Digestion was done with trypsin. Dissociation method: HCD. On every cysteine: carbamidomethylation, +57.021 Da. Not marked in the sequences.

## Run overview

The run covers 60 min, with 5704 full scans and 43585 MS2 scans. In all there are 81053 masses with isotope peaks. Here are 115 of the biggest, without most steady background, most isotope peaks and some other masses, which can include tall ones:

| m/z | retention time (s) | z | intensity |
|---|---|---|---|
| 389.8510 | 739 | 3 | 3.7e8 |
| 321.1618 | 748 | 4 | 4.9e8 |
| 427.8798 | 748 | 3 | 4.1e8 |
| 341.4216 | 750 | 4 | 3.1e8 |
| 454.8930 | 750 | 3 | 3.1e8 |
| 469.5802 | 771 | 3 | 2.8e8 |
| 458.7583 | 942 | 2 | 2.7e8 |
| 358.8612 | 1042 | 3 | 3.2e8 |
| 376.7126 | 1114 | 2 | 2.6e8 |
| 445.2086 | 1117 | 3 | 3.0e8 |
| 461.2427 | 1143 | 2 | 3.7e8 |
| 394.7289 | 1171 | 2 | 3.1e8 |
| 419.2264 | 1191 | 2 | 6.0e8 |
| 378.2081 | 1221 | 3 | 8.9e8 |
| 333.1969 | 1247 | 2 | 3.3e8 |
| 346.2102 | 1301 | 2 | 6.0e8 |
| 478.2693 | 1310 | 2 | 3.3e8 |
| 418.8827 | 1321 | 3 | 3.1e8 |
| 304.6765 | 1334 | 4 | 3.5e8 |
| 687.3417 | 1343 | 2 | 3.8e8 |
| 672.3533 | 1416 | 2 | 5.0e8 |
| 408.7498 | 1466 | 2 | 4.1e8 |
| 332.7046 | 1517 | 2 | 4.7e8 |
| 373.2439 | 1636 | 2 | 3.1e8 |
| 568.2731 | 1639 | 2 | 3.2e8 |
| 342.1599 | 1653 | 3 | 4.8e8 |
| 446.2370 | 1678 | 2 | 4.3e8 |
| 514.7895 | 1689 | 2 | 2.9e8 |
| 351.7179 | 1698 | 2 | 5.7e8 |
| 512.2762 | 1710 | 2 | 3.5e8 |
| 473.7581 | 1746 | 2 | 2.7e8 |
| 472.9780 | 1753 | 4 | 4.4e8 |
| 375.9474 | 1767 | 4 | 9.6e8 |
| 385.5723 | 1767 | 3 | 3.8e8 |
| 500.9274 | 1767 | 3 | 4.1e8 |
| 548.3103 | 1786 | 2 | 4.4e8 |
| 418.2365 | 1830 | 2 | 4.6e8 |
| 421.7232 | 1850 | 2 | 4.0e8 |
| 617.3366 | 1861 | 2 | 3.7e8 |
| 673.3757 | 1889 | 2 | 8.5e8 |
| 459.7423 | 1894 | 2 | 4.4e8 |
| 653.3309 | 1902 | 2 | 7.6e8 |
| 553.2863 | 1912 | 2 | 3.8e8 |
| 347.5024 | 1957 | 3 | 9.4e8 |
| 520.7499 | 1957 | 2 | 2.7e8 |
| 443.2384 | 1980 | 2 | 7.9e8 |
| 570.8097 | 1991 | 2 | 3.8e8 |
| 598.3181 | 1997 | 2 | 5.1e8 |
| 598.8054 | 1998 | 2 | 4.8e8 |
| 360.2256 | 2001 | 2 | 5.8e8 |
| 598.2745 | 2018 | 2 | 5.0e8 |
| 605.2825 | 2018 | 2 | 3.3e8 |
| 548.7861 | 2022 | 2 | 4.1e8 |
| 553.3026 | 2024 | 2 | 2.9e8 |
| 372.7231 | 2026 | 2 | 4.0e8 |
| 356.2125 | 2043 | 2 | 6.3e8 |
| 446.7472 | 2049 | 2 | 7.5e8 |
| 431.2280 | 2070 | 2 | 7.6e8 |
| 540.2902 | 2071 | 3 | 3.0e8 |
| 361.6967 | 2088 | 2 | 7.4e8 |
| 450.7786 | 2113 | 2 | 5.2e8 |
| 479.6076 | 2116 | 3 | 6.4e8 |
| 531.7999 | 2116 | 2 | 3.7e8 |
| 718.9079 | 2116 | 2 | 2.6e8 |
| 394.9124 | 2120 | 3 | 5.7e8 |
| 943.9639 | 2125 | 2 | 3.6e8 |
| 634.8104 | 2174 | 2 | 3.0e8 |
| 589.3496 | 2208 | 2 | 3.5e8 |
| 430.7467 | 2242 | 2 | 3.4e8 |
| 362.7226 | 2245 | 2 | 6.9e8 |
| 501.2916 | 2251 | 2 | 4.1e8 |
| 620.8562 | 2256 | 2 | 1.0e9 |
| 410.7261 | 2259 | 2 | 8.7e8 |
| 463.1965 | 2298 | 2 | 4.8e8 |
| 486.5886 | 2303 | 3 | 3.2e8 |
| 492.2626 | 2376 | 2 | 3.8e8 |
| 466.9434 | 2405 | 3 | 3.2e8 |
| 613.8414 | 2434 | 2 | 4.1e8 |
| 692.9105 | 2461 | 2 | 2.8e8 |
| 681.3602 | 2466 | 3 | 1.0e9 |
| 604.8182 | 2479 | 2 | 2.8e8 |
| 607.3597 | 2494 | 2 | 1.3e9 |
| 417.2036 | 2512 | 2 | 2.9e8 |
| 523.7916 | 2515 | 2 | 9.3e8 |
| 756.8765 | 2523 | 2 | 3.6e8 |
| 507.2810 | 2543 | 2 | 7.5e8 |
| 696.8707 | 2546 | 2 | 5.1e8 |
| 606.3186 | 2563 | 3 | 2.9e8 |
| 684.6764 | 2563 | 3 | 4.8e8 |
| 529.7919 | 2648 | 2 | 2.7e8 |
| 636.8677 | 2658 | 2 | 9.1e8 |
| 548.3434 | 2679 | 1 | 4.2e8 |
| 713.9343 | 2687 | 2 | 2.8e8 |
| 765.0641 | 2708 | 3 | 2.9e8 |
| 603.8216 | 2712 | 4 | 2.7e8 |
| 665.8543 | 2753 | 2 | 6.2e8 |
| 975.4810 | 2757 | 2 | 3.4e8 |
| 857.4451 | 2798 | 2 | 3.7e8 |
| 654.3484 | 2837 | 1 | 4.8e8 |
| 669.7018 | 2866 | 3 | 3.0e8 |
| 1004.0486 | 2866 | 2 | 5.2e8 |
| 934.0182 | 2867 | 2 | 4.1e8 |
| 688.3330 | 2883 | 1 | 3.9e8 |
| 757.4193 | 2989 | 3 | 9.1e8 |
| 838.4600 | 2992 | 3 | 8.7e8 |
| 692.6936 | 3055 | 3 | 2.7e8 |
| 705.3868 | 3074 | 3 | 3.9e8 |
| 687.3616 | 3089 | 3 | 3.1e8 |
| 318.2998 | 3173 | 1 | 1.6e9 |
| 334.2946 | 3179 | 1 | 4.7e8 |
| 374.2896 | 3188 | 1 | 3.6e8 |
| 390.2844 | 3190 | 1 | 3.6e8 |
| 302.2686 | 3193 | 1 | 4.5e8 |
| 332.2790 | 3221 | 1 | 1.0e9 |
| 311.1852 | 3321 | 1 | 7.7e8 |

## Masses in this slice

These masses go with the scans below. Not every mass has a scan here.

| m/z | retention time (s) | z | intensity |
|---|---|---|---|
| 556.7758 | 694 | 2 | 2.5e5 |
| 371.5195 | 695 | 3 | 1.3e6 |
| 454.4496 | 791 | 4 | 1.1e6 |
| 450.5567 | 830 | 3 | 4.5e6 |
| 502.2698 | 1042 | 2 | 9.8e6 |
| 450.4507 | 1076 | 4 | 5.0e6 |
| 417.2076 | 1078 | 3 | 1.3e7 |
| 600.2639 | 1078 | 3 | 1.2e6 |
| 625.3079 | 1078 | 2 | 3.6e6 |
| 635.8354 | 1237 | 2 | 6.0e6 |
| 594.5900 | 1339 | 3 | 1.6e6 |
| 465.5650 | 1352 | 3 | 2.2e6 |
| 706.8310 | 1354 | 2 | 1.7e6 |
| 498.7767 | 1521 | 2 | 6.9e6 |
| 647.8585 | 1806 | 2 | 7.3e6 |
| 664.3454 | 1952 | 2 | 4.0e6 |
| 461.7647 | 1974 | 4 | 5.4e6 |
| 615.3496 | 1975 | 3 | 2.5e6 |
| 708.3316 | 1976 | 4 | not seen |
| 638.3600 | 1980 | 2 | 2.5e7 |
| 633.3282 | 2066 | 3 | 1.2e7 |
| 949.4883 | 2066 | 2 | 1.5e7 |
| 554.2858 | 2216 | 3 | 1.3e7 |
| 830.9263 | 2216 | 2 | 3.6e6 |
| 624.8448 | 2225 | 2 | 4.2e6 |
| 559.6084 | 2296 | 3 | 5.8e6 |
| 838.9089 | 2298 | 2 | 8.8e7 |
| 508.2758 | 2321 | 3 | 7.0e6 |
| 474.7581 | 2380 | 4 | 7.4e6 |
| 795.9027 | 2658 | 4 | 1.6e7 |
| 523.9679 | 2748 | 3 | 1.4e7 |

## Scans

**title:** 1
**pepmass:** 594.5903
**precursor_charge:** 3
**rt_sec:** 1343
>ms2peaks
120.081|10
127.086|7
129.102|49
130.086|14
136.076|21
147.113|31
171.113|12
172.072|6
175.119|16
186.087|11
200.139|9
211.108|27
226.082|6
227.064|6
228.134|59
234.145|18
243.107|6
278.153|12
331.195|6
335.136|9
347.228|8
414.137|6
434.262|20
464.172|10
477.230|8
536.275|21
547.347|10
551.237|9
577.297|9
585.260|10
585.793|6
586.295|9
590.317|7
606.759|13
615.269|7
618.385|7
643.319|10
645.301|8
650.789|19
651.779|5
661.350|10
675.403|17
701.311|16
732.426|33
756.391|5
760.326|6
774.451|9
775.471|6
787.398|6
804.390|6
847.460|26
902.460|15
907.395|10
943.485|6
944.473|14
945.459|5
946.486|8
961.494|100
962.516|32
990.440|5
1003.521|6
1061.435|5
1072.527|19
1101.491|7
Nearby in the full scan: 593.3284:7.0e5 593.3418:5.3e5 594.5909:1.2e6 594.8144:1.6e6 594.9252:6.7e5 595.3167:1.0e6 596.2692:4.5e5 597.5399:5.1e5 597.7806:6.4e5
Shortlist: {"[Gln->pyro-Glu]-QDGPTAQGHFDTHEMK": 0.99}
Peak assignments: 120.081 (Imm-F); 129.102 (y1-H2O); 130.086 (y1-NH3); 147.113 (y1); 227.064 (b2); 278.153 (y2); 464.172 (b5-H2O); 551.237 (y9++); 606.759 (y10-NH3++); 615.269 (y10++); 645.301 (y5); 650.789 (y11++); 701.311 (y12++); 760.326 (y6); 907.395 (y7)

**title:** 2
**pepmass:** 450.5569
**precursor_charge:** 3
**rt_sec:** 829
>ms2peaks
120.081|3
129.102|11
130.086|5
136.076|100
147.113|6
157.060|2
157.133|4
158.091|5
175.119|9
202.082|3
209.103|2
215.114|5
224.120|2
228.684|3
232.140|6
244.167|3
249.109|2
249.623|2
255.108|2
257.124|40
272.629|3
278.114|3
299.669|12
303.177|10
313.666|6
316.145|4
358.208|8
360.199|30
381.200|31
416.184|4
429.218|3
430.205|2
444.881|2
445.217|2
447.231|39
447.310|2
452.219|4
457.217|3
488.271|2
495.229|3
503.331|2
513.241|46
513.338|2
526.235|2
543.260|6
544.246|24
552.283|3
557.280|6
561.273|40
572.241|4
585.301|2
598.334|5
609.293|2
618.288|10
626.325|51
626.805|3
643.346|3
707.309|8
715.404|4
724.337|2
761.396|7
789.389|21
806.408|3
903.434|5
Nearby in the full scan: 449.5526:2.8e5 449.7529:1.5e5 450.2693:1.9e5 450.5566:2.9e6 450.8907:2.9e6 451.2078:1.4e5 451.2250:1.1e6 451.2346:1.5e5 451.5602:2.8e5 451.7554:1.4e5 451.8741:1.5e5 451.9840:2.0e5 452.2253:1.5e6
Shortlist: {"PSRGDLYNSGAGR": 0.99}
Peak assignments: 136.076 (Imm-Y); 158.091 (y1-NH3); 175.119 (y1); 202.082 (internal NS); 215.114 (y2-NH3); 224.120 (y5++); 232.140 (y2); 257.124 (b5++); 272.629 (y6-NH3++); 278.114 (internal YN); 303.177 (y3); 313.666 (b6++); 360.199 (y4); 429.218 (y5-H2O); 430.205 (y5-NH3); 444.881 (precursor-NH3+++); 445.217 (precursor-NH3+++ 13C); 447.231 (y5); 452.219 (b8++); 495.229 (b5-H2O); 513.241 (b5); 543.260 (y6-H2O); 544.246 (y6-NH3); 561.273 (y6); 598.334 (a6); 609.293 (b6-NH3); 618.288 (y12-NH3++); 626.325 (b6); 626.805 (y12++); 707.309 (y7-NH3); 724.337 (y7); 761.396 (a7); 789.389 (b7); 903.434 (b8)

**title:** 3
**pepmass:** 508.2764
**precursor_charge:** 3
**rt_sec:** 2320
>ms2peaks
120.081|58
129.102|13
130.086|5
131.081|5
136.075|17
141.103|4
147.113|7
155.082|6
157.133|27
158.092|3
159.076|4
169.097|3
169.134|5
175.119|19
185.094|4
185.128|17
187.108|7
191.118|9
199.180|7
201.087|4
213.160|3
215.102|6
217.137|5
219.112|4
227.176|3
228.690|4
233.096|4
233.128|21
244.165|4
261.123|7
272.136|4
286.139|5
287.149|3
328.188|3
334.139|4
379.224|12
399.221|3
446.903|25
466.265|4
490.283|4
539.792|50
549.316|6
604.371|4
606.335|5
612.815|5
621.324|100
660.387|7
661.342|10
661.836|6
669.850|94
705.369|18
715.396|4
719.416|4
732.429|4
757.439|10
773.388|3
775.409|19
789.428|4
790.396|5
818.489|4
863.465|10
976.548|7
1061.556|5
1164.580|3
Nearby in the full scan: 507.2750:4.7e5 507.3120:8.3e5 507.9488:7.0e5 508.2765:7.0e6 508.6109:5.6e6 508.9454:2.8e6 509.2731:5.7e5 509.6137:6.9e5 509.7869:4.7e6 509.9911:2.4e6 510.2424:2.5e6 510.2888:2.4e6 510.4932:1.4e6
Shortlist: {"IAPYFRPEFLNR": 0.99}
Peak assignments: 120.081 (Imm-F); 136.075 (Imm-Y); 141.103 (internal AP-CO); 157.133 (a2); 158.092 (y1-NH3); 169.097 (internal AP); 175.119 (y1); 185.128 (b2); 233.128 (internal PY-CO); 261.123 (internal PY); 272.136 (y2-NH3); 446.903 (y10+++); 539.792 (y8++); 549.316 (y4); 612.815 (y9-NH3++); 621.324 (y9++); 661.342 (internal PYFRP); 669.850 (y10++); 705.369 (y11++); 775.409 (y6); 1061.556 (y8-NH3)

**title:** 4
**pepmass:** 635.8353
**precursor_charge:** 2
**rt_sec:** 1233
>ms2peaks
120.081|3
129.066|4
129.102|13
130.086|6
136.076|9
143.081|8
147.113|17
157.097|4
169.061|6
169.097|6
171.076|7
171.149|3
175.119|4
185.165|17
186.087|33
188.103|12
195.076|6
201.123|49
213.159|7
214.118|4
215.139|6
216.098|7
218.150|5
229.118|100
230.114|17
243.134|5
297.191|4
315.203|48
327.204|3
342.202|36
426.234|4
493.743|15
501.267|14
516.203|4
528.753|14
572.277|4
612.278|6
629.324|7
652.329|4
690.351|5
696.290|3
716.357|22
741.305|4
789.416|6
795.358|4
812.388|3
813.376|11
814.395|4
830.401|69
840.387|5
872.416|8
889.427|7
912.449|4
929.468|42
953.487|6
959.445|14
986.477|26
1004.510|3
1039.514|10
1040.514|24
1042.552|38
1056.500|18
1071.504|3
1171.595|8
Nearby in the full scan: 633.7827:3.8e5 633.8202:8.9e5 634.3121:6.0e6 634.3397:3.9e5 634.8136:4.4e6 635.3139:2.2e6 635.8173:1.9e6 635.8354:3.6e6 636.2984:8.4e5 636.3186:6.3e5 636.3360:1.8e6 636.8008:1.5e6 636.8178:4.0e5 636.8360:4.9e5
Shortlist: {"VELVNSQGEPAK": 0.99}
Peak assignments: 129.102 (y1-H2O); 130.086 (y1-NH3); 147.113 (y1); 169.097 (internal PA); 185.165 (internal LV-CO); 186.087 (internal QG); 188.103 (internal SQ-CO); 201.123 (a2); 213.159 (internal LV); 214.118 (internal VN); 215.139 (internal EL-CO); 216.098 (internal SQ); 218.150 (y2); 229.118 (b2); 243.134 (internal EL); 297.191 (y3-H2O); 315.203 (y3); 327.204 (internal LVN); 342.202 (b3); 426.234 (y4-H2O); 501.267 (y5); 629.324 (y6); 716.357 (y7); 812.388 (y8-H2O); 813.376 (y8-NH3); 830.401 (y8); 912.449 (y9-NH3); 929.468 (y9); 1042.552 (y10); 1171.595 (y11)

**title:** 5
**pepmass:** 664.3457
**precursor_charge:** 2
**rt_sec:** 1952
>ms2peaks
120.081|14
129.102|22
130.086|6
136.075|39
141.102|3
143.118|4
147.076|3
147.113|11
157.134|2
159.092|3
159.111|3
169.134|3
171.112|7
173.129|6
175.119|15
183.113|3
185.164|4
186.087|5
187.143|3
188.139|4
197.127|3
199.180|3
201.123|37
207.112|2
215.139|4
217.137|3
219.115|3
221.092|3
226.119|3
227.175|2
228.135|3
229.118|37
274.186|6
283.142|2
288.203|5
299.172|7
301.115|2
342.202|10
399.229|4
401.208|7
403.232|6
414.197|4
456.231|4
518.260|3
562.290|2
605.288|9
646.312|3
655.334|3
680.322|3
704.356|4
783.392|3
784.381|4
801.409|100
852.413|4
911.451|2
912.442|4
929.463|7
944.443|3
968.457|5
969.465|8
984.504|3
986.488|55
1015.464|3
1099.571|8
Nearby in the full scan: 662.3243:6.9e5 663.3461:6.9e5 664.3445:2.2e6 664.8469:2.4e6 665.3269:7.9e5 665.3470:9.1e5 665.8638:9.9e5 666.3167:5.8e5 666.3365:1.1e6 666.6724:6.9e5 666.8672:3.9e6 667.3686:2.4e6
Shortlist: {"DLIGQPVSDN[Deamidated]IR": 0.99}
Peak assignments: 143.118 (internal IG-CO); 169.134 (internal PV-CO); 171.112 (internal IG); 175.119 (y1); 186.087 (internal GQ); 197.127 (internal PV); 199.180 (internal LI-CO); 201.123 (a2); 226.119 (internal QP); 227.175 (internal LI); 229.118 (b2); 283.142 (internal GQP); 288.203 (y2); 299.172 (internal IGQ); 342.202 (b3); 401.208 (y7++); 403.232 (y3); 456.231 (y8-H2O++); 518.260 (y4); 605.288 (y5); 655.334 (precursor-H2O++); 704.356 (y6); 783.392 (y7-H2O); 784.381 (y7-NH3); 801.409 (y7); 911.451 (y8-H2O); 912.442 (y8-NH3); 929.463 (y8); 969.465 (y9-NH3); 986.488 (y9); 1099.571 (y10)

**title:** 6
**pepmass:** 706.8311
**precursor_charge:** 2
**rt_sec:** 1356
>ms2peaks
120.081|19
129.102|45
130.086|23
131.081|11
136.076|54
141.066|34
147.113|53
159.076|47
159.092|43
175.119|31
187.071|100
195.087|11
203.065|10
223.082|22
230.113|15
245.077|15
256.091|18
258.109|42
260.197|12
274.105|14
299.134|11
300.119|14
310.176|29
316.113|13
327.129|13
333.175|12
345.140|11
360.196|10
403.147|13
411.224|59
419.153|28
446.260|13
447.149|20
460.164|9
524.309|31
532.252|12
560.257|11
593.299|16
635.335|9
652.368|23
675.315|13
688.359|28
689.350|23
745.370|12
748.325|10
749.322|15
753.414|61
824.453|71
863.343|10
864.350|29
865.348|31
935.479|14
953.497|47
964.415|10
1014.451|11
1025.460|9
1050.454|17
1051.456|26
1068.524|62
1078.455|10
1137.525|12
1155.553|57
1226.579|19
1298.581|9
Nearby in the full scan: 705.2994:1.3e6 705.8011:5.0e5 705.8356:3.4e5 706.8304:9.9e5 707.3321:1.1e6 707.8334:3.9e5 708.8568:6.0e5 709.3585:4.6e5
Shortlist: {"ADASDEATQITYK": 0.99}
Peak assignments: 129.102 (y1-H2O); 130.086 (y1-NH3); 136.076 (Imm-Y); 147.113 (y1); 159.076 (a2); 187.071 (b2); 203.065 (internal SD); 230.113 (a3); 245.077 (internal DE); 256.091 (internal DAS-H2O); 258.109 (b3); 274.105 (internal DAS); 310.176 (y2); 316.113 (internal DEA); 327.129 (b4-H2O); 345.140 (b4); 403.147 (internal ASDE); 411.224 (y3); 460.164 (b5); 524.309 (y4); 635.335 (y5-NH3); 652.368 (y5); 753.414 (y6); 824.453 (y7); 935.479 (y8-H2O); 953.497 (y8); 1068.524 (y9); 1155.553 (y10); 1226.579 (y11)

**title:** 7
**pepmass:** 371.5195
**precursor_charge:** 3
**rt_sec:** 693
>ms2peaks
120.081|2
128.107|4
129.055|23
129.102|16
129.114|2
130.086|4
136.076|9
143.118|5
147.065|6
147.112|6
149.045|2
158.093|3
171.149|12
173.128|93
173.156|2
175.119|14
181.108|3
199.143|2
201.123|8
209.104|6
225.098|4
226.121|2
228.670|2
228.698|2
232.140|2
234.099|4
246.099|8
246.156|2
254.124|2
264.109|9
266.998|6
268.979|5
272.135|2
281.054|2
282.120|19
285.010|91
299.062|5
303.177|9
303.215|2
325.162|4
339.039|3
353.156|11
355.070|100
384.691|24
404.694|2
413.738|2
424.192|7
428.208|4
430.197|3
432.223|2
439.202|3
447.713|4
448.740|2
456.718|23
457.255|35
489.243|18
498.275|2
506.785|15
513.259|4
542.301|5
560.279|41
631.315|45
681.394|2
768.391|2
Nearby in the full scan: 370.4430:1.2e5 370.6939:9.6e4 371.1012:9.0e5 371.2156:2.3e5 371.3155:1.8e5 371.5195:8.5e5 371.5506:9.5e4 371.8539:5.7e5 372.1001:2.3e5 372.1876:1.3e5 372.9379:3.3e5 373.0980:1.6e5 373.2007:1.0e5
Shortlist: {"SLGSHAAGEAGR": 0.99}
Peak assignments: 129.114 (Imm-R); 158.093 (y1-NH3); 173.128 (a2); 175.119 (y1); 201.123 (b2); 232.140 (y2); 264.109 (internal GSH-H2O); 282.120 (internal GSH); 303.177 (y3); 353.156 (internal GSHA); 384.691 (y8++); 428.208 (y9++); 432.223 (y4); 447.713 (y10-H2O++); 456.718 (y10++); 489.243 (y5); 513.259 (y11++); 560.279 (y6); 631.315 (y7)

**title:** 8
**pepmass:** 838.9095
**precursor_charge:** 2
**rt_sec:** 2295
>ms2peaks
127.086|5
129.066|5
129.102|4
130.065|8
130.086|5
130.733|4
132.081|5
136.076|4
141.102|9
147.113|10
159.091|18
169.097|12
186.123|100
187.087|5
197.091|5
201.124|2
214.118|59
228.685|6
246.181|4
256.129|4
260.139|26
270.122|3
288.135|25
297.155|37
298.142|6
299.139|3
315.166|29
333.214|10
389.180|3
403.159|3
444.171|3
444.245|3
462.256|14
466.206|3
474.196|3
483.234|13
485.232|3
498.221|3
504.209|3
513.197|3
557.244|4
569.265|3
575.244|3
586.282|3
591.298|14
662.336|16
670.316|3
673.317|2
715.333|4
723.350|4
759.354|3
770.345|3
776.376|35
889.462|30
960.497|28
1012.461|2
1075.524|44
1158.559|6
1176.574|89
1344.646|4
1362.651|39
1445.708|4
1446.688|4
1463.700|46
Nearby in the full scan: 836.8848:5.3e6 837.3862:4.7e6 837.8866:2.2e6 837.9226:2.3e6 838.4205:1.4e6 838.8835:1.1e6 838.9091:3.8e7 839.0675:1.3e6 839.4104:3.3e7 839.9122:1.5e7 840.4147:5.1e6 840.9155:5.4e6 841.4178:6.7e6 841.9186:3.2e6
Shortlist: {"NVTWTDALNAEESVK": 0.99}
Peak assignments: 129.102 (y1-H2O); 130.086 (y1-NH3); 147.113 (y1); 159.091 (Imm-W); 186.123 (a2); 197.091 (b2-NH3); 201.124 (internal VT); 214.118 (b2); 246.181 (y2); 260.139 (internal TW-CO); 270.122 (internal TW-H2O); 288.135 (internal TW); 297.155 (b3-H2O); 298.142 (b3-NH3); 315.166 (b3); 333.214 (y3); 389.180 (internal TWT); 403.159 (internal WTD); 444.171 (internal NAEE); 444.245 (y4-H2O); 462.256 (y4); 474.196 (internal WTDA); 483.234 (b4-H2O); 504.209 (internal TWTD); 591.298 (y5); 662.336 (y6); 673.317 (y12-NH3++); 723.350 (y13-H2O++); 759.354 (y7-NH3); 770.345 (b7-H2O); 776.376 (y7); 889.462 (y8); 960.497 (y9); 1075.524 (y10); 1158.559 (y11-H2O); 1176.574 (y11); 1344.646 (y12-H2O); 1362.651 (y12); 1463.700 (y13)

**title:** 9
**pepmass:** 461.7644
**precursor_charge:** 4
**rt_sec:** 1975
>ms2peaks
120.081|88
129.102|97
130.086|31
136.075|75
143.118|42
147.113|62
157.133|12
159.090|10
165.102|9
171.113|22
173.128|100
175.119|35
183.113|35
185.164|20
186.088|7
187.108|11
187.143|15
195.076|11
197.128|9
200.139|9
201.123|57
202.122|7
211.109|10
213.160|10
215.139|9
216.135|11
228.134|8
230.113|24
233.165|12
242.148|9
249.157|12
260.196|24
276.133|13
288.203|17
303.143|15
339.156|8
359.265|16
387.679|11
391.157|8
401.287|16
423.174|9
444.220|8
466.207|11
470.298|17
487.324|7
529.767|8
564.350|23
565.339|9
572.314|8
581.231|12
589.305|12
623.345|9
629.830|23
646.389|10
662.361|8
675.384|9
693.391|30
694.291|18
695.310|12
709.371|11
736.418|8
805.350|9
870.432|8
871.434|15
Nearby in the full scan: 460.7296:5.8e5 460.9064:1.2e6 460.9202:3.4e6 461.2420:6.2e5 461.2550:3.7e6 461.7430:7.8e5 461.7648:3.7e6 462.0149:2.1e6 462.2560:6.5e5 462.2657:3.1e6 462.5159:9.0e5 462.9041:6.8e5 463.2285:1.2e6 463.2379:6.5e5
Shortlist: {"SLSKEELKEVDVQVLK": 0.90}
Peak assignments: 129.102 (y1-H2O); 130.086 (y1-NH3); 147.113 (y1); 173.128 (a2); 183.113 (b2-H2O); 201.123 (b2); 260.196 (y2); 359.265 (y3); 470.298 (y4-NH3); 487.324 (y4); 572.314 (b10++); 629.830 (b11++)

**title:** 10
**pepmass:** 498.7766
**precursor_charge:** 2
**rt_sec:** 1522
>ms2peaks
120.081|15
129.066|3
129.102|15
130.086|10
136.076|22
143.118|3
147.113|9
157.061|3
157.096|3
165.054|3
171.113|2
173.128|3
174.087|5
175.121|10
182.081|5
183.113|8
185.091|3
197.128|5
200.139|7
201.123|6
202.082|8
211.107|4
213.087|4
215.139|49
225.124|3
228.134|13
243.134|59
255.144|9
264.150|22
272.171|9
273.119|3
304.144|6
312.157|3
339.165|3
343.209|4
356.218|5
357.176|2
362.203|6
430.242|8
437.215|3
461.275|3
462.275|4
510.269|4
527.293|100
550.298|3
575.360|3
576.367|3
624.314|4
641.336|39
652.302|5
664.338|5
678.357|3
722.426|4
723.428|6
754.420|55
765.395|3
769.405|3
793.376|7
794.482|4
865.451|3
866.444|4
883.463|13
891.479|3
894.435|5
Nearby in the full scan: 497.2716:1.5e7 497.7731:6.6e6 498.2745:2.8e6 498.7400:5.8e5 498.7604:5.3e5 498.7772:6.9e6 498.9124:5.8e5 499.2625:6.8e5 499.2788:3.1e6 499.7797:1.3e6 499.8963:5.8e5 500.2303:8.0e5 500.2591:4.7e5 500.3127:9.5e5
Shortlist: {"LELNPSAPR": 0.99}
Peak assignments: 157.096 (internal PS-CO); 175.121 (y1); 185.091 (internal PS); 200.139 (internal LN-CO); 215.139 (a2); 225.124 (b2-H2O); 228.134 (internal LN); 243.134 (b2); 255.144 (y2-NH3); 264.150 (y5++); 272.171 (y2); 339.165 (internal ELN-H2O); 343.209 (y3); 356.218 (b3); 357.176 (internal ELN); 430.242 (y4); 510.269 (y5-NH3); 527.293 (y5); 624.314 (y6-NH3); 641.336 (y6); 754.420 (y7); 865.451 (y8-H2O); 866.444 (y8-NH3); 883.463 (y8)

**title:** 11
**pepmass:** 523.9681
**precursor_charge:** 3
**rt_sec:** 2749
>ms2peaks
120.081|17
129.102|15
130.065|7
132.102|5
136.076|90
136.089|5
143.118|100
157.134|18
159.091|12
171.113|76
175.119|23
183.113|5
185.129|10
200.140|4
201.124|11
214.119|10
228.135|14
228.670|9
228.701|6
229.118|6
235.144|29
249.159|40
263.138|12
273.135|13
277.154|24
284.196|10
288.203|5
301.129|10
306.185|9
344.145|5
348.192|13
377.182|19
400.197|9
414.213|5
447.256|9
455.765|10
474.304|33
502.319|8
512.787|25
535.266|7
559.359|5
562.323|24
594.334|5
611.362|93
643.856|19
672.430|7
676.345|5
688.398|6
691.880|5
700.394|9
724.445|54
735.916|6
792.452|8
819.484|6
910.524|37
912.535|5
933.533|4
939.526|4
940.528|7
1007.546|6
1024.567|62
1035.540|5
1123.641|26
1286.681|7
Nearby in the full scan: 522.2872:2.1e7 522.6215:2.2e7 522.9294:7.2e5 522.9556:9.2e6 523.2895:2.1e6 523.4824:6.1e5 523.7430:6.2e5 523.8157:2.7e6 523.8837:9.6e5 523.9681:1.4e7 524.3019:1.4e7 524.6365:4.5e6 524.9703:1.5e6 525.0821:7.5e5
Shortlist: {"VALYVNWIHSVLR": 0.99}
Peak assignments: 136.076 (Imm-Y); 143.118 (a2); 157.134 (internal AL-CO); 159.091 (Imm-W); 171.113 (b2); 175.119 (y1); 185.129 (internal AL); 214.119 (internal VN); 235.144 (internal YV-CO); 249.159 (internal LY-CO); 263.138 (internal YV); 273.135 (internal NW-CO); 277.154 (internal LY); 284.196 (b3); 288.203 (y2); 301.129 (internal NW); 306.185 (y5++); 348.192 (internal ALY); 377.182 (internal YVN); 400.197 (internal VNW); 414.213 (internal NWI); 447.256 (b4); 455.765 (y7++); 474.304 (y4); 512.787 (y8++); 562.323 (y9++); 594.334 (y5-NH3); 611.362 (y5); 643.856 (y10++); 691.880 (y11-NH3++); 700.394 (y11++); 724.445 (y6); 735.916 (y12++); 910.524 (y7); 1007.546 (y8-NH3); 1024.567 (y8); 1123.641 (y9)

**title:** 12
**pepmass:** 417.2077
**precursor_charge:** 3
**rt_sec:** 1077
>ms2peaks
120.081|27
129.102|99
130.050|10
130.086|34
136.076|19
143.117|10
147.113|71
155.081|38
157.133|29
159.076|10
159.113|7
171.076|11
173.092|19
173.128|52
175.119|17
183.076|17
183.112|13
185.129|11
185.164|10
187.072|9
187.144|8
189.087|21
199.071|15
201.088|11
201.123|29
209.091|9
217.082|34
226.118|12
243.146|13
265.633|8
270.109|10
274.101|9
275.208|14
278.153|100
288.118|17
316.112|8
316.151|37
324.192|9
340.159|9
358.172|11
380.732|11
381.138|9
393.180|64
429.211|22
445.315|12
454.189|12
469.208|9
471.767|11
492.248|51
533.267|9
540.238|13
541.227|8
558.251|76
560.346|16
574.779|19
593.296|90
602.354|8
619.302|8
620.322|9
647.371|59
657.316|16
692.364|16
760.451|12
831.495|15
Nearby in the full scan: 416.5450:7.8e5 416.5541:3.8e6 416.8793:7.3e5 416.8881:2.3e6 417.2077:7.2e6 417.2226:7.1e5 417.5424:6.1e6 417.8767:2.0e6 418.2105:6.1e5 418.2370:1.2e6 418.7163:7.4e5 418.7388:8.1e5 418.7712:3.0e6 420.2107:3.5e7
Shortlist: {"NKDAEVTVDMK": 0.99}
Peak assignments: 129.102 (y1-H2O); 130.086 (y1-NH3); 147.113 (y1); 159.076 (internal DA-CO); 171.076 (b3-NH3++); 173.092 (internal AE-CO); 173.128 (internal VT-CO); 183.076 (internal AE-H2O); 183.112 (internal VT-H2O); 187.072 (internal DA); 201.088 (internal AE); 201.123 (internal VT); 226.118 (b2-NH3); 243.146 (b2); 278.153 (y2); 316.112 (internal DAE); 316.151 (internal TVD); 340.159 (b3-H2O); 358.172 (b3); 393.180 (y3); 429.211 (b4); 492.248 (y4); 540.238 (b5-H2O); 541.227 (b5-NH3); 558.251 (b5); 593.296 (y5); 657.316 (b6); 692.364 (y6)

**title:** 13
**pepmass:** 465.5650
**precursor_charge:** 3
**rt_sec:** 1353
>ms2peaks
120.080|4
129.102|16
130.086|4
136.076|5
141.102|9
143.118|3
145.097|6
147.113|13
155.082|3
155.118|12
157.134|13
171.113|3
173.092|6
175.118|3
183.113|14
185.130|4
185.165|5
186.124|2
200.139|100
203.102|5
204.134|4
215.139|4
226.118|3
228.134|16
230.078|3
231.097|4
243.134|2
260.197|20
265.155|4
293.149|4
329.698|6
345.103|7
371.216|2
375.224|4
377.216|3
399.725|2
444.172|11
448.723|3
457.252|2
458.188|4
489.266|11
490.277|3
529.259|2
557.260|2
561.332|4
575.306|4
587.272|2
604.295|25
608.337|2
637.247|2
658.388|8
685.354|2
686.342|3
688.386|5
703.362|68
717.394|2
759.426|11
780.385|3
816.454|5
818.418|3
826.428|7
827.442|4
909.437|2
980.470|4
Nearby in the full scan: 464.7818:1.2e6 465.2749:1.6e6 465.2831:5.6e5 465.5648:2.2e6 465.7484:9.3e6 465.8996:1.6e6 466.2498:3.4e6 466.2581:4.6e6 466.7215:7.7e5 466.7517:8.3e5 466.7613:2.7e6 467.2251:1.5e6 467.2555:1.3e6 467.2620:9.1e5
Shortlist: {"ALTEAEGDFDKAK": 0.90}
Peak assignments: 120.080 (Imm-F); 129.102 (y1-H2O); 130.086 (y1-NH3); 147.113 (y1); 157.134 (a2); 185.130 (b2); 200.139 (y2-H2O); 608.337 (y5); 780.385 (y7); 909.437 (y8); 980.470 (y9)

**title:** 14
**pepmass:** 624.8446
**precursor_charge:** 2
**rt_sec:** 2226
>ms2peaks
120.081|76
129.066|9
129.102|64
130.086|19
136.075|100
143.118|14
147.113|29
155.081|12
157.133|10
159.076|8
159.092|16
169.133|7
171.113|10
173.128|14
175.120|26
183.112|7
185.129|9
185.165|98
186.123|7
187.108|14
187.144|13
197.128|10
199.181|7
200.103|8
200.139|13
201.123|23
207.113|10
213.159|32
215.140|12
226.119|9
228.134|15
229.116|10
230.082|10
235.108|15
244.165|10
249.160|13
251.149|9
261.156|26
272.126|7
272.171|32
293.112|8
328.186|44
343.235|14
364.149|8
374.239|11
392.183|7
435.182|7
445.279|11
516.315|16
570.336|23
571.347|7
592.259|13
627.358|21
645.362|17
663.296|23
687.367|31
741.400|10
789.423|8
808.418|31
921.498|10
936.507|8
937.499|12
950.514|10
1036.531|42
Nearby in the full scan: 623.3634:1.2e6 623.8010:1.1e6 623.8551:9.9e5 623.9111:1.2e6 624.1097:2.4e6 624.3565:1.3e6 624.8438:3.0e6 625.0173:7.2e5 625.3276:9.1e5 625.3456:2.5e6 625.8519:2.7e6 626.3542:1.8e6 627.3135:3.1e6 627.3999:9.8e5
Shortlist: {"LVDLYEAAINK": 0.99}
Peak assignments: 129.102 (y1-H2O); 130.086 (y1-NH3); 136.075 (Imm-Y); 147.113 (y1); 157.133 (internal AI-CO); 185.129 (internal AI); 185.165 (a2); 200.139 (internal IN-CO); 201.123 (internal DL-CO); 213.159 (b2); 228.134 (internal IN); 229.116 (internal DL); 261.156 (y2); 272.126 (internal EAA); 293.112 (internal YE); 328.186 (b3); 364.149 (internal YEA); 374.239 (y3); 392.183 (internal DLY); 445.279 (y4); 516.315 (y5); 645.362 (y6); 808.418 (y7); 921.498 (y8); 1036.531 (y9)

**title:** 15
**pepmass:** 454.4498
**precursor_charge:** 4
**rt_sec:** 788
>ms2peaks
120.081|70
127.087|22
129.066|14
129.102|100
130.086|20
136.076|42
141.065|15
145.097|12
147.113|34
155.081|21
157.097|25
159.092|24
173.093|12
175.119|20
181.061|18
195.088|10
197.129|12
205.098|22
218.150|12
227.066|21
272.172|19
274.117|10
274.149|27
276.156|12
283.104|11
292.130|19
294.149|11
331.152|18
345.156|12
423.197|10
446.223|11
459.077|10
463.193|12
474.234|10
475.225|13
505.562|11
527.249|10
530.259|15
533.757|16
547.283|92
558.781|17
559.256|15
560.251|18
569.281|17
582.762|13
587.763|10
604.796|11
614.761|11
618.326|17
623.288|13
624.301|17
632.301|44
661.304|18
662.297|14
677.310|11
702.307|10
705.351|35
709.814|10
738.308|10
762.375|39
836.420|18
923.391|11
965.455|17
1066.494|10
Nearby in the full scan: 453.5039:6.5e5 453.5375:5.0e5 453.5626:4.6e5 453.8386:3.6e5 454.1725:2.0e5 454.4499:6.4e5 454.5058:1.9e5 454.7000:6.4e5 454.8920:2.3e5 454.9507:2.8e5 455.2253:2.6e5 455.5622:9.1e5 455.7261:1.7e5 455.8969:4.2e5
Shortlist: {"QDGPTAQGHFDTHEM[Oxidation]K": 0.90}
Peak assignments: 120.081 (Imm-F); 129.102 (y1-H2O); 130.086 (y1-NH3); 147.113 (y1); 227.066 (b2-NH3); 283.104 (b3-H2O); 294.149 (y2); 331.152 (y5++); 423.197 (y3); 505.562 (y13+++); 560.251 (y4); 614.761 (y10-NH3++); 661.304 (y5); 738.308 (b8-NH3); 923.391 (y7)

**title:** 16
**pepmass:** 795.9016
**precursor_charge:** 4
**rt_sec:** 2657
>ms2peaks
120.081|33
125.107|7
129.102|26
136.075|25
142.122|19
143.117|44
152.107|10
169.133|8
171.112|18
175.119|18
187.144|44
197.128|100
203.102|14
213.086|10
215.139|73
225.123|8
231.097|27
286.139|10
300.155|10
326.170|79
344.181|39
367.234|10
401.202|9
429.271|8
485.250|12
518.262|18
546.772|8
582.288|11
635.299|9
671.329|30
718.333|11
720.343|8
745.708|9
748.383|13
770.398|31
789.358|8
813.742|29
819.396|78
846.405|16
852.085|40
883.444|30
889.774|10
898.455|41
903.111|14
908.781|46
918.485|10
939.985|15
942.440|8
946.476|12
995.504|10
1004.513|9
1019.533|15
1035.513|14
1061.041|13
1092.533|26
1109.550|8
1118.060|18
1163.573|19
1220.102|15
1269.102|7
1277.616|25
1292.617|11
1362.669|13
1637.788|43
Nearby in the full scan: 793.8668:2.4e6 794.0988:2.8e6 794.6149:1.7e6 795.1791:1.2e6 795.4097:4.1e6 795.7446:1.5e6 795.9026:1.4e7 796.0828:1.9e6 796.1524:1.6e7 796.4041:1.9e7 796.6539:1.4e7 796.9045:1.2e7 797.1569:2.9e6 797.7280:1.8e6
Shortlist: {"LTEIGIDGFNNQLKPTFEAGHQVWYFR": 0.99}
Peak assignments: 120.081 (Imm-F); 136.075 (Imm-Y); 143.117 (internal IG-CO); 171.112 (internal IG); 175.119 (y1); 187.144 (a2); 197.128 (b2-H2O); 203.102 (internal TE-CO); 213.086 (internal TE-H2O); 215.139 (b2); 231.097 (internal TE); 286.139 (internal GID); 300.155 (internal EIG); 326.170 (b3-H2O); 344.181 (b3); 401.202 (internal TEIG); 485.250 (y3); 518.262 (y7++); 546.772 (y8++); 582.288 (y9++); 671.329 (y4); 720.343 (y11++); 745.708 (y18+++); 770.398 (y5); 813.742 (y20+++); 819.396 (y13++); 852.085 (y21+++); 883.444 (y14++); 889.774 (y22+++); 898.455 (y6); 908.781 (y23+++); 939.985 (y15++); 995.504 (y16-NH3++); 1035.513 (y7); 1061.041 (y17++); 1092.533 (y8); 1109.550 (y18-NH3++); 1118.060 (y18++); 1163.573 (y9); 1220.102 (y20++); 1269.102 (y21-NH3++); 1277.616 (y21++); 1292.617 (y10); 1362.669 (y23++); 1637.788 (y13)

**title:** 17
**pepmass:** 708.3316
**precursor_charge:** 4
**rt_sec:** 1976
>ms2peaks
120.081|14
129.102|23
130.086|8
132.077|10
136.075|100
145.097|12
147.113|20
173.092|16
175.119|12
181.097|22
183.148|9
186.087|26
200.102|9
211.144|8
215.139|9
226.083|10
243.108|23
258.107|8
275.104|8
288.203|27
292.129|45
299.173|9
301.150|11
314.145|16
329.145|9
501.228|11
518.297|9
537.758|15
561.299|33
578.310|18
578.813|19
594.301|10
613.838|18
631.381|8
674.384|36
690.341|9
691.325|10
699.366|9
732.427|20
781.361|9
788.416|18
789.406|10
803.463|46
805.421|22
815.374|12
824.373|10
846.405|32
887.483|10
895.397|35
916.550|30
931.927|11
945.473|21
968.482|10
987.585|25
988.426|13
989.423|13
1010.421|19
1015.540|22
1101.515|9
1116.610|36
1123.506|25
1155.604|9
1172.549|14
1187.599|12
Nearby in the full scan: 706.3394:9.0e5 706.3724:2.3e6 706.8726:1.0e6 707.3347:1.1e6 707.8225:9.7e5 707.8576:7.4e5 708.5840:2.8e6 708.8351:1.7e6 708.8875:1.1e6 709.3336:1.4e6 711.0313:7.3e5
Shortlist: {"TGISHNHNVNISGGN[Deamidated]GSTNYMISADLR": 0.80}
Peak assignments: 136.075 (Imm-Y); 175.119 (y1); 288.203 (y2); 537.758 (b10++); 561.299 (y5); 594.301 (b11++); 674.384 (y6); 805.421 (y7); 815.374 (b17-H2O++); 824.373 (b17++); 931.927 (b19++); 968.482 (y8); 1187.599 (b11)

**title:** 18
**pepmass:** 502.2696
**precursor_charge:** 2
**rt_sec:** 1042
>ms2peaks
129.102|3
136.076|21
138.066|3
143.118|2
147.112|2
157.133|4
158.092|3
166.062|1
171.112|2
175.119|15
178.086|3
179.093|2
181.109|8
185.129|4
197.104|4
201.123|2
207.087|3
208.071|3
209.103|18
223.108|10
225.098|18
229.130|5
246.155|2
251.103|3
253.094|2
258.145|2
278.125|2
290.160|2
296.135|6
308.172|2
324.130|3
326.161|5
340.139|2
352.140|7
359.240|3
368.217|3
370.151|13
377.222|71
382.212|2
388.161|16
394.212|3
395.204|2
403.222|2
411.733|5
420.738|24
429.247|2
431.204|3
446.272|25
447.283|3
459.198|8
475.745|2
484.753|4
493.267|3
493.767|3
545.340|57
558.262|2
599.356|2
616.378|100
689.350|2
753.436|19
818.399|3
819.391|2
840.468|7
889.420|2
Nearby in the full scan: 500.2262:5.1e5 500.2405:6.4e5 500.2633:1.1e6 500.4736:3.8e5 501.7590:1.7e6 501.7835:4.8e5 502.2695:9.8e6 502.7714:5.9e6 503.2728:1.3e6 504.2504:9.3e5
Shortlist: {"YSHAVSLAR": 0.99}
Peak assignments: 136.076 (Imm-Y); 143.118 (internal AV-CO); 157.133 (internal LA-CO); 158.092 (y1-NH3); 171.112 (internal AV); 175.119 (y1); 181.109 (internal HA-CO); 185.129 (internal LA); 197.104 (internal SH-CO); 201.123 (internal SL); 207.087 (internal SH-H2O); 209.103 (internal HA); 223.108 (a2); 225.098 (internal SH); 229.130 (y2-NH3); 246.155 (y2); 251.103 (b2); 258.145 (internal AVS); 278.125 (internal SHA-H2O); 296.135 (internal SHA); 308.172 (internal HAV); 359.240 (y3); 368.217 (y7-H2O++); 370.151 (b3-H2O); 377.222 (y7++); 388.161 (b3); 395.204 (internal SHAV); 411.733 (y8-H2O++); 420.738 (y8++); 429.247 (y4-NH3); 431.204 (a4); 446.272 (y4); 459.198 (b4); 493.267 (precursor-H2O++); 493.767 (precursor-H2O++ 13C); 545.340 (y5); 558.262 (b5); 599.356 (y6-NH3); 616.378 (y6); 753.436 (y7); 840.468 (y8)

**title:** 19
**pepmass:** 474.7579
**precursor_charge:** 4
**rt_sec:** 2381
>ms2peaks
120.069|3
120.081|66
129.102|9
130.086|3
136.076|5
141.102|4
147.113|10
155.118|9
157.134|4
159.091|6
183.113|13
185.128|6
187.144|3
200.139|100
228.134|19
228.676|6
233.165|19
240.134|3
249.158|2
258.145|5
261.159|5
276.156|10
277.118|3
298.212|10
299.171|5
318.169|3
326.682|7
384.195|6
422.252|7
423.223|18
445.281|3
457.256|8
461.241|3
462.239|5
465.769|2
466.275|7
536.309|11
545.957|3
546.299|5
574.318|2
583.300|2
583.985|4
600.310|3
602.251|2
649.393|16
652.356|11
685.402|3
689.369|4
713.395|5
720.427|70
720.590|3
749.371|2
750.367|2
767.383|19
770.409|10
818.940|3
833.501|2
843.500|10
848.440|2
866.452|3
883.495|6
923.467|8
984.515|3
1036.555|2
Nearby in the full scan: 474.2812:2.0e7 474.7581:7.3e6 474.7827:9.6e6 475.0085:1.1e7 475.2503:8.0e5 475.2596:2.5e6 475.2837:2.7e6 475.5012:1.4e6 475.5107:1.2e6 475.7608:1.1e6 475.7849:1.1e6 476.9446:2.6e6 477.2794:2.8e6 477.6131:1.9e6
Shortlist: {"FLNDRLTLGVDWYRK": 0.98}
Peak assignments: 120.081 (Imm-F); 129.102 (y1-H2O); 130.086 (y1-NH3); 136.076 (Imm-Y); 147.113 (y1); 159.091 (Imm-W); 233.165 (a2); 261.159 (b2); 318.169 (y4-NH3++); 326.682 (y4++); 384.195 (y5++); 462.239 (y7++); 466.275 (y3); 545.957 (y13+++); 652.356 (y4); 749.371 (y5-H2O); 767.383 (y5); 848.440 (y6-H2O); 866.452 (y6); 923.467 (y7); 1036.555 (y8)

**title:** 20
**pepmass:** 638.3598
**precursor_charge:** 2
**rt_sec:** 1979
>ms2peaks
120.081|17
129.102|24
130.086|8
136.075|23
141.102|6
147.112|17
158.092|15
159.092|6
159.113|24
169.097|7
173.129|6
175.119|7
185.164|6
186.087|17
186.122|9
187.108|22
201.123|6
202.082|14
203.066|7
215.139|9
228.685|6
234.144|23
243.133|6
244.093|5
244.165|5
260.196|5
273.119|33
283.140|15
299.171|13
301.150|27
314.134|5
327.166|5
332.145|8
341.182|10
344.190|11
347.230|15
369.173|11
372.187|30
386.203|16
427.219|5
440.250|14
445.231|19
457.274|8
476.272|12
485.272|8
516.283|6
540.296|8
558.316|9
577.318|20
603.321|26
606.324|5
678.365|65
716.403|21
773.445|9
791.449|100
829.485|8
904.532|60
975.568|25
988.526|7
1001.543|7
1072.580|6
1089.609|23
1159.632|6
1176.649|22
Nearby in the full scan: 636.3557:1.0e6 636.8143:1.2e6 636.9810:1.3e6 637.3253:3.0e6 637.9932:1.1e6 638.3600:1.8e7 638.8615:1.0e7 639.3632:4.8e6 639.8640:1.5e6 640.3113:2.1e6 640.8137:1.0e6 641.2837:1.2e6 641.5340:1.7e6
Shortlist: {"VSNALLTTEISK": 0.99}
Peak assignments: 129.102 (y1-H2O); 130.086 (y1-NH3); 147.112 (y1); 158.092 (internal NA-CO); 159.113 (a2); 169.097 (b2-H2O); 173.129 (internal IS-CO); 186.087 (internal NA); 187.108 (b2); 201.123 (internal IS); 202.082 (internal SN); 215.139 (internal LT); 234.144 (y2); 243.133 (internal EI); 273.119 (internal SNA); 283.140 (b3-H2O); 299.171 (internal NAL); 301.150 (b3); 314.134 (internal TTE-H2O); 332.145 (internal TTE); 344.190 (a4); 347.230 (y3); 372.187 (b4); 386.203 (internal SNAL); 445.231 (internal LTTE); 457.274 (a5); 476.272 (y4); 485.272 (b5); 577.318 (y5); 678.365 (y6); 773.445 (y7-H2O); 791.449 (y7); 904.532 (y8); 975.568 (y9); 1072.580 (y10-NH3); 1089.609 (y10); 1176.649 (y11)

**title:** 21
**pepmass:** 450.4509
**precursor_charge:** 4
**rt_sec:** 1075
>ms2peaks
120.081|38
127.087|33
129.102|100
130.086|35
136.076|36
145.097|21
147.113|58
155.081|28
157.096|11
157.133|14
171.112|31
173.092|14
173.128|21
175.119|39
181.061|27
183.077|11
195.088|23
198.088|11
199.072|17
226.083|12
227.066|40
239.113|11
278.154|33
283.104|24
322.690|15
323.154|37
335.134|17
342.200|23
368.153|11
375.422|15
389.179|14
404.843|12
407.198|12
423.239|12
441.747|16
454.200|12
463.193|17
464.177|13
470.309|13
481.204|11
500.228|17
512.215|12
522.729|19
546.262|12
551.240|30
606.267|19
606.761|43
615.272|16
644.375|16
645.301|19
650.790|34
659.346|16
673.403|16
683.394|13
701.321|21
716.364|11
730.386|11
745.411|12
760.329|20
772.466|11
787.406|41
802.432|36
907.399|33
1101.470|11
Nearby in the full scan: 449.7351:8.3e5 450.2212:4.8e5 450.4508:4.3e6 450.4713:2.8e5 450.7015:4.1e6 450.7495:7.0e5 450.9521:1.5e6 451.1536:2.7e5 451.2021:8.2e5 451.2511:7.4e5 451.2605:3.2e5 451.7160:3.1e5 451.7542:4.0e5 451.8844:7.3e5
Compared with scan 15, the neutral mass is about 16.00 Da lighter. Recurring here: scan 15's y1. Shifted by that mass, divided by the ion's charge: that scan's y2 to 278.154, y3 to 407.198, y5 to 645.301, y5++ to 323.154, y7 to 907.399.
Shortlist: {"QDGPTAQGHFDTHEMK": 0.99}
Peak assignments: 120.081 (Imm-F); 127.087 (internal GP-CO); 129.102 (y1-H2O); 130.086 (y1-NH3); 145.097 (internal TA-CO); 147.113 (y1); 155.081 (internal GP); 173.092 (internal TA); 195.088 (internal GH); 226.083 (b2-H2O); 227.066 (b2-NH3); 239.113 (internal TH); 278.154 (y2); 283.104 (b3-H2O); 323.154 (y5++); 368.153 (internal THE); 375.422 (y13++++); 389.179 (y3-H2O); 407.198 (y3); 454.200 (y7++); 481.204 (b5-H2O); 500.228 (y13+++); 522.729 (y8++); 551.240 (y9++); 606.267 (y10-H2O++); 606.761 (y10-NH3++); 615.272 (y10++); 645.301 (y5); 650.790 (y11++); 701.321 (y12++); 760.329 (y6); 907.399 (y7); 1101.470 (y9)

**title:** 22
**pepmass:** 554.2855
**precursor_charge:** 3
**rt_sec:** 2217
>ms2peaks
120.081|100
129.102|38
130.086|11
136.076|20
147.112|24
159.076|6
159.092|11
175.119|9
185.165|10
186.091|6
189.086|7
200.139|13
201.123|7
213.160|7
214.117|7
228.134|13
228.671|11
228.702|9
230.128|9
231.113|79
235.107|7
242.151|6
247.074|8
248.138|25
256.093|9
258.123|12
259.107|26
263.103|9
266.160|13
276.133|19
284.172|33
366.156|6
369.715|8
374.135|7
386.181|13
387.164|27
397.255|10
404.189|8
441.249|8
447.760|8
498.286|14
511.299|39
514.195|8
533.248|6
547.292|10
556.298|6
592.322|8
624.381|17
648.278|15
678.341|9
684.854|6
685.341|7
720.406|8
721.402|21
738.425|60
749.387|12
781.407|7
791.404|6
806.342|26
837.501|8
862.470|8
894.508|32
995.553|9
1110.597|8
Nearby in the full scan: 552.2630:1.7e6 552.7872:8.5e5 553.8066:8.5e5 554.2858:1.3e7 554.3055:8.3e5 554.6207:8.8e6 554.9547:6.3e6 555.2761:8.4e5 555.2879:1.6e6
Shortlist: {"QFQFDTGVNINLHK": 0.99}
Peak assignments: 120.081 (Imm-F); 129.102 (y1-H2O); 130.086 (y1-NH3); 147.112 (y1); 159.076 (internal TG); 200.139 (internal NI-CO); 214.117 (internal VN); 228.134 (internal NI); 235.107 (internal FD-CO); 248.138 (a2); 258.123 (b2-H2O); 259.107 (b2-NH3); 263.103 (internal FD); 266.160 (y2-H2O); 276.133 (b2); 284.172 (y2); 369.715 (y6++); 386.181 (b3-H2O); 387.164 (b3-NH3); 397.255 (y3); 404.189 (b3); 447.760 (y8++); 498.286 (y9++); 511.299 (y4); 533.248 (b4-H2O); 547.292 (y10-NH3++); 624.381 (y5); 648.278 (b5-H2O); 684.854 (y12-NH3++); 721.402 (y6-NH3); 738.425 (y6); 806.342 (b7-H2O); 837.501 (y7); 894.508 (y8); 995.553 (y9); 1110.597 (y10)

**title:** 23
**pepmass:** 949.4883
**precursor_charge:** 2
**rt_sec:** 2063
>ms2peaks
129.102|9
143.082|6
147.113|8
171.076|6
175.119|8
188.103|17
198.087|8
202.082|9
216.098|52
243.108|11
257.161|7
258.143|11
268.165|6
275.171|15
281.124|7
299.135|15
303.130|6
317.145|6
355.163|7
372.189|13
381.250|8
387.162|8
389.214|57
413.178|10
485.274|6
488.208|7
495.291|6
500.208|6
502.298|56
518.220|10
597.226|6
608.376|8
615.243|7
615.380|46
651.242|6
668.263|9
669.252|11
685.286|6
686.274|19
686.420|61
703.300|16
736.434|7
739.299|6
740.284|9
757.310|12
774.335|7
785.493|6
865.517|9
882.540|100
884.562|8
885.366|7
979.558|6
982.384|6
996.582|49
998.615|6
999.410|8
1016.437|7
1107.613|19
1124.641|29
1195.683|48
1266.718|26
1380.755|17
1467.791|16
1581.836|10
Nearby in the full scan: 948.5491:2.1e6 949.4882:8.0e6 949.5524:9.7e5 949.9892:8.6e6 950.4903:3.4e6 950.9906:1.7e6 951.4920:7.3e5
Shortlist: {"NTTNSNAAQNPVALLNQK": 0.99}
Peak assignments: 129.102 (y1-H2O); 143.082 (internal AA); 147.113 (y1); 188.103 (a2); 198.087 (b2-H2O); 202.082 (internal NS); 216.098 (b2); 243.108 (internal QN); 257.161 (y2-H2O); 258.143 (y2-NH3); 268.165 (internal PVA); 275.171 (y2); 299.135 (b3-H2O); 303.130 (internal TNS); 317.145 (b3); 372.189 (y3-NH3); 381.250 (internal PVAL); 387.162 (internal NSNA); 389.214 (y3); 413.178 (b4-H2O); 485.274 (y4-NH3); 500.208 (b5-H2O); 502.298 (y4); 518.220 (b5); 608.376 (internal PVALLN); 615.380 (y5); 685.286 (b7-H2O); 686.274 (b7-NH3); 686.420 (y6); 703.300 (b7); 757.310 (b8-NH3); 774.335 (b8); 785.493 (y7); 865.517 (y8-NH3); 882.540 (y8); 885.366 (b9-NH3); 979.558 (y9-NH3); 996.582 (y9); 999.410 (b10-NH3); 1016.437 (b10); 1107.613 (y10-NH3); 1124.641 (y10); 1195.683 (y11); 1266.718 (y12); 1380.755 (y13); 1467.791 (y14); 1581.836 (y15)

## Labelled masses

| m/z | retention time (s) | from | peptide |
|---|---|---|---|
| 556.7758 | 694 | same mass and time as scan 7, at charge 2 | SLGSHAAGEAGR |
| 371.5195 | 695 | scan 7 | SLGSHAAGEAGR |
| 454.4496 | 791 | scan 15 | QDGPTAQGHFDTHEM[Oxidation]K |
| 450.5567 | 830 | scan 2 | PSRGDLYNSGAGR |
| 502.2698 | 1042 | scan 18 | YSHAVSLAR |
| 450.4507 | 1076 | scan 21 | QDGPTAQGHFDTHEMK |
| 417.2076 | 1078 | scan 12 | NKDAEVTVDMK |
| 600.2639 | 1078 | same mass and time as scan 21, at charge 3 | QDGPTAQGHFDTHEMK |
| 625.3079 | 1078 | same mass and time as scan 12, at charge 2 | NKDAEVTVDMK |
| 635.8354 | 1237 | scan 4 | VELVNSQGEPAK |
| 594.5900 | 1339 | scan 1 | [Gln->pyro-Glu]-QDGPTAQGHFDTHEMK |
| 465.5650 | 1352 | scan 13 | ALTEAEGDFDKAK |
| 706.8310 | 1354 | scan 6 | ADASDEATQITYK |
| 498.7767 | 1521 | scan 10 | LELNPSAPR |
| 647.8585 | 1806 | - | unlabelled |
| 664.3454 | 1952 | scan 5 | DLIGQPVSDN[Deamidated]IR |
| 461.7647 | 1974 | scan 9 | SLSKEELKEVDVQVLK |
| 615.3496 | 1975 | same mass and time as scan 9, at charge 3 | SLSKEELKEVDVQVLK |
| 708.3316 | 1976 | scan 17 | TGISHNHNVNISGGN[Deamidated]GSTNYMISADLR (uncertain) |
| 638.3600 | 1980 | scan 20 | VSNALLTTEISK |
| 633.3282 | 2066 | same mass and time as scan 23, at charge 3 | NTTNSNAAQNPVALLNQK |
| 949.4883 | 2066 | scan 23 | NTTNSNAAQNPVALLNQK |
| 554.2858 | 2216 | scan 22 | QFQFDTGVNINLHK |
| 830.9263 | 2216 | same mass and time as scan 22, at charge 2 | QFQFDTGVNINLHK |
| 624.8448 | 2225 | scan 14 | LVDLYEAAINK |
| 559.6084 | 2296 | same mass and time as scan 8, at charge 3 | NVTWTDALNAEESVK |
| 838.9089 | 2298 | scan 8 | NVTWTDALNAEESVK |
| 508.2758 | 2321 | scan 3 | IAPYFRPEFLNR |
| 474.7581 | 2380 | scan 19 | FLNDRLTLGVDWYRK |
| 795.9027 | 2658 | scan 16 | LTEIGIDGFNNQLKPTFEAGHQVWYFR |
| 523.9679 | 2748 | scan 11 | VALYVNWIHSVLR |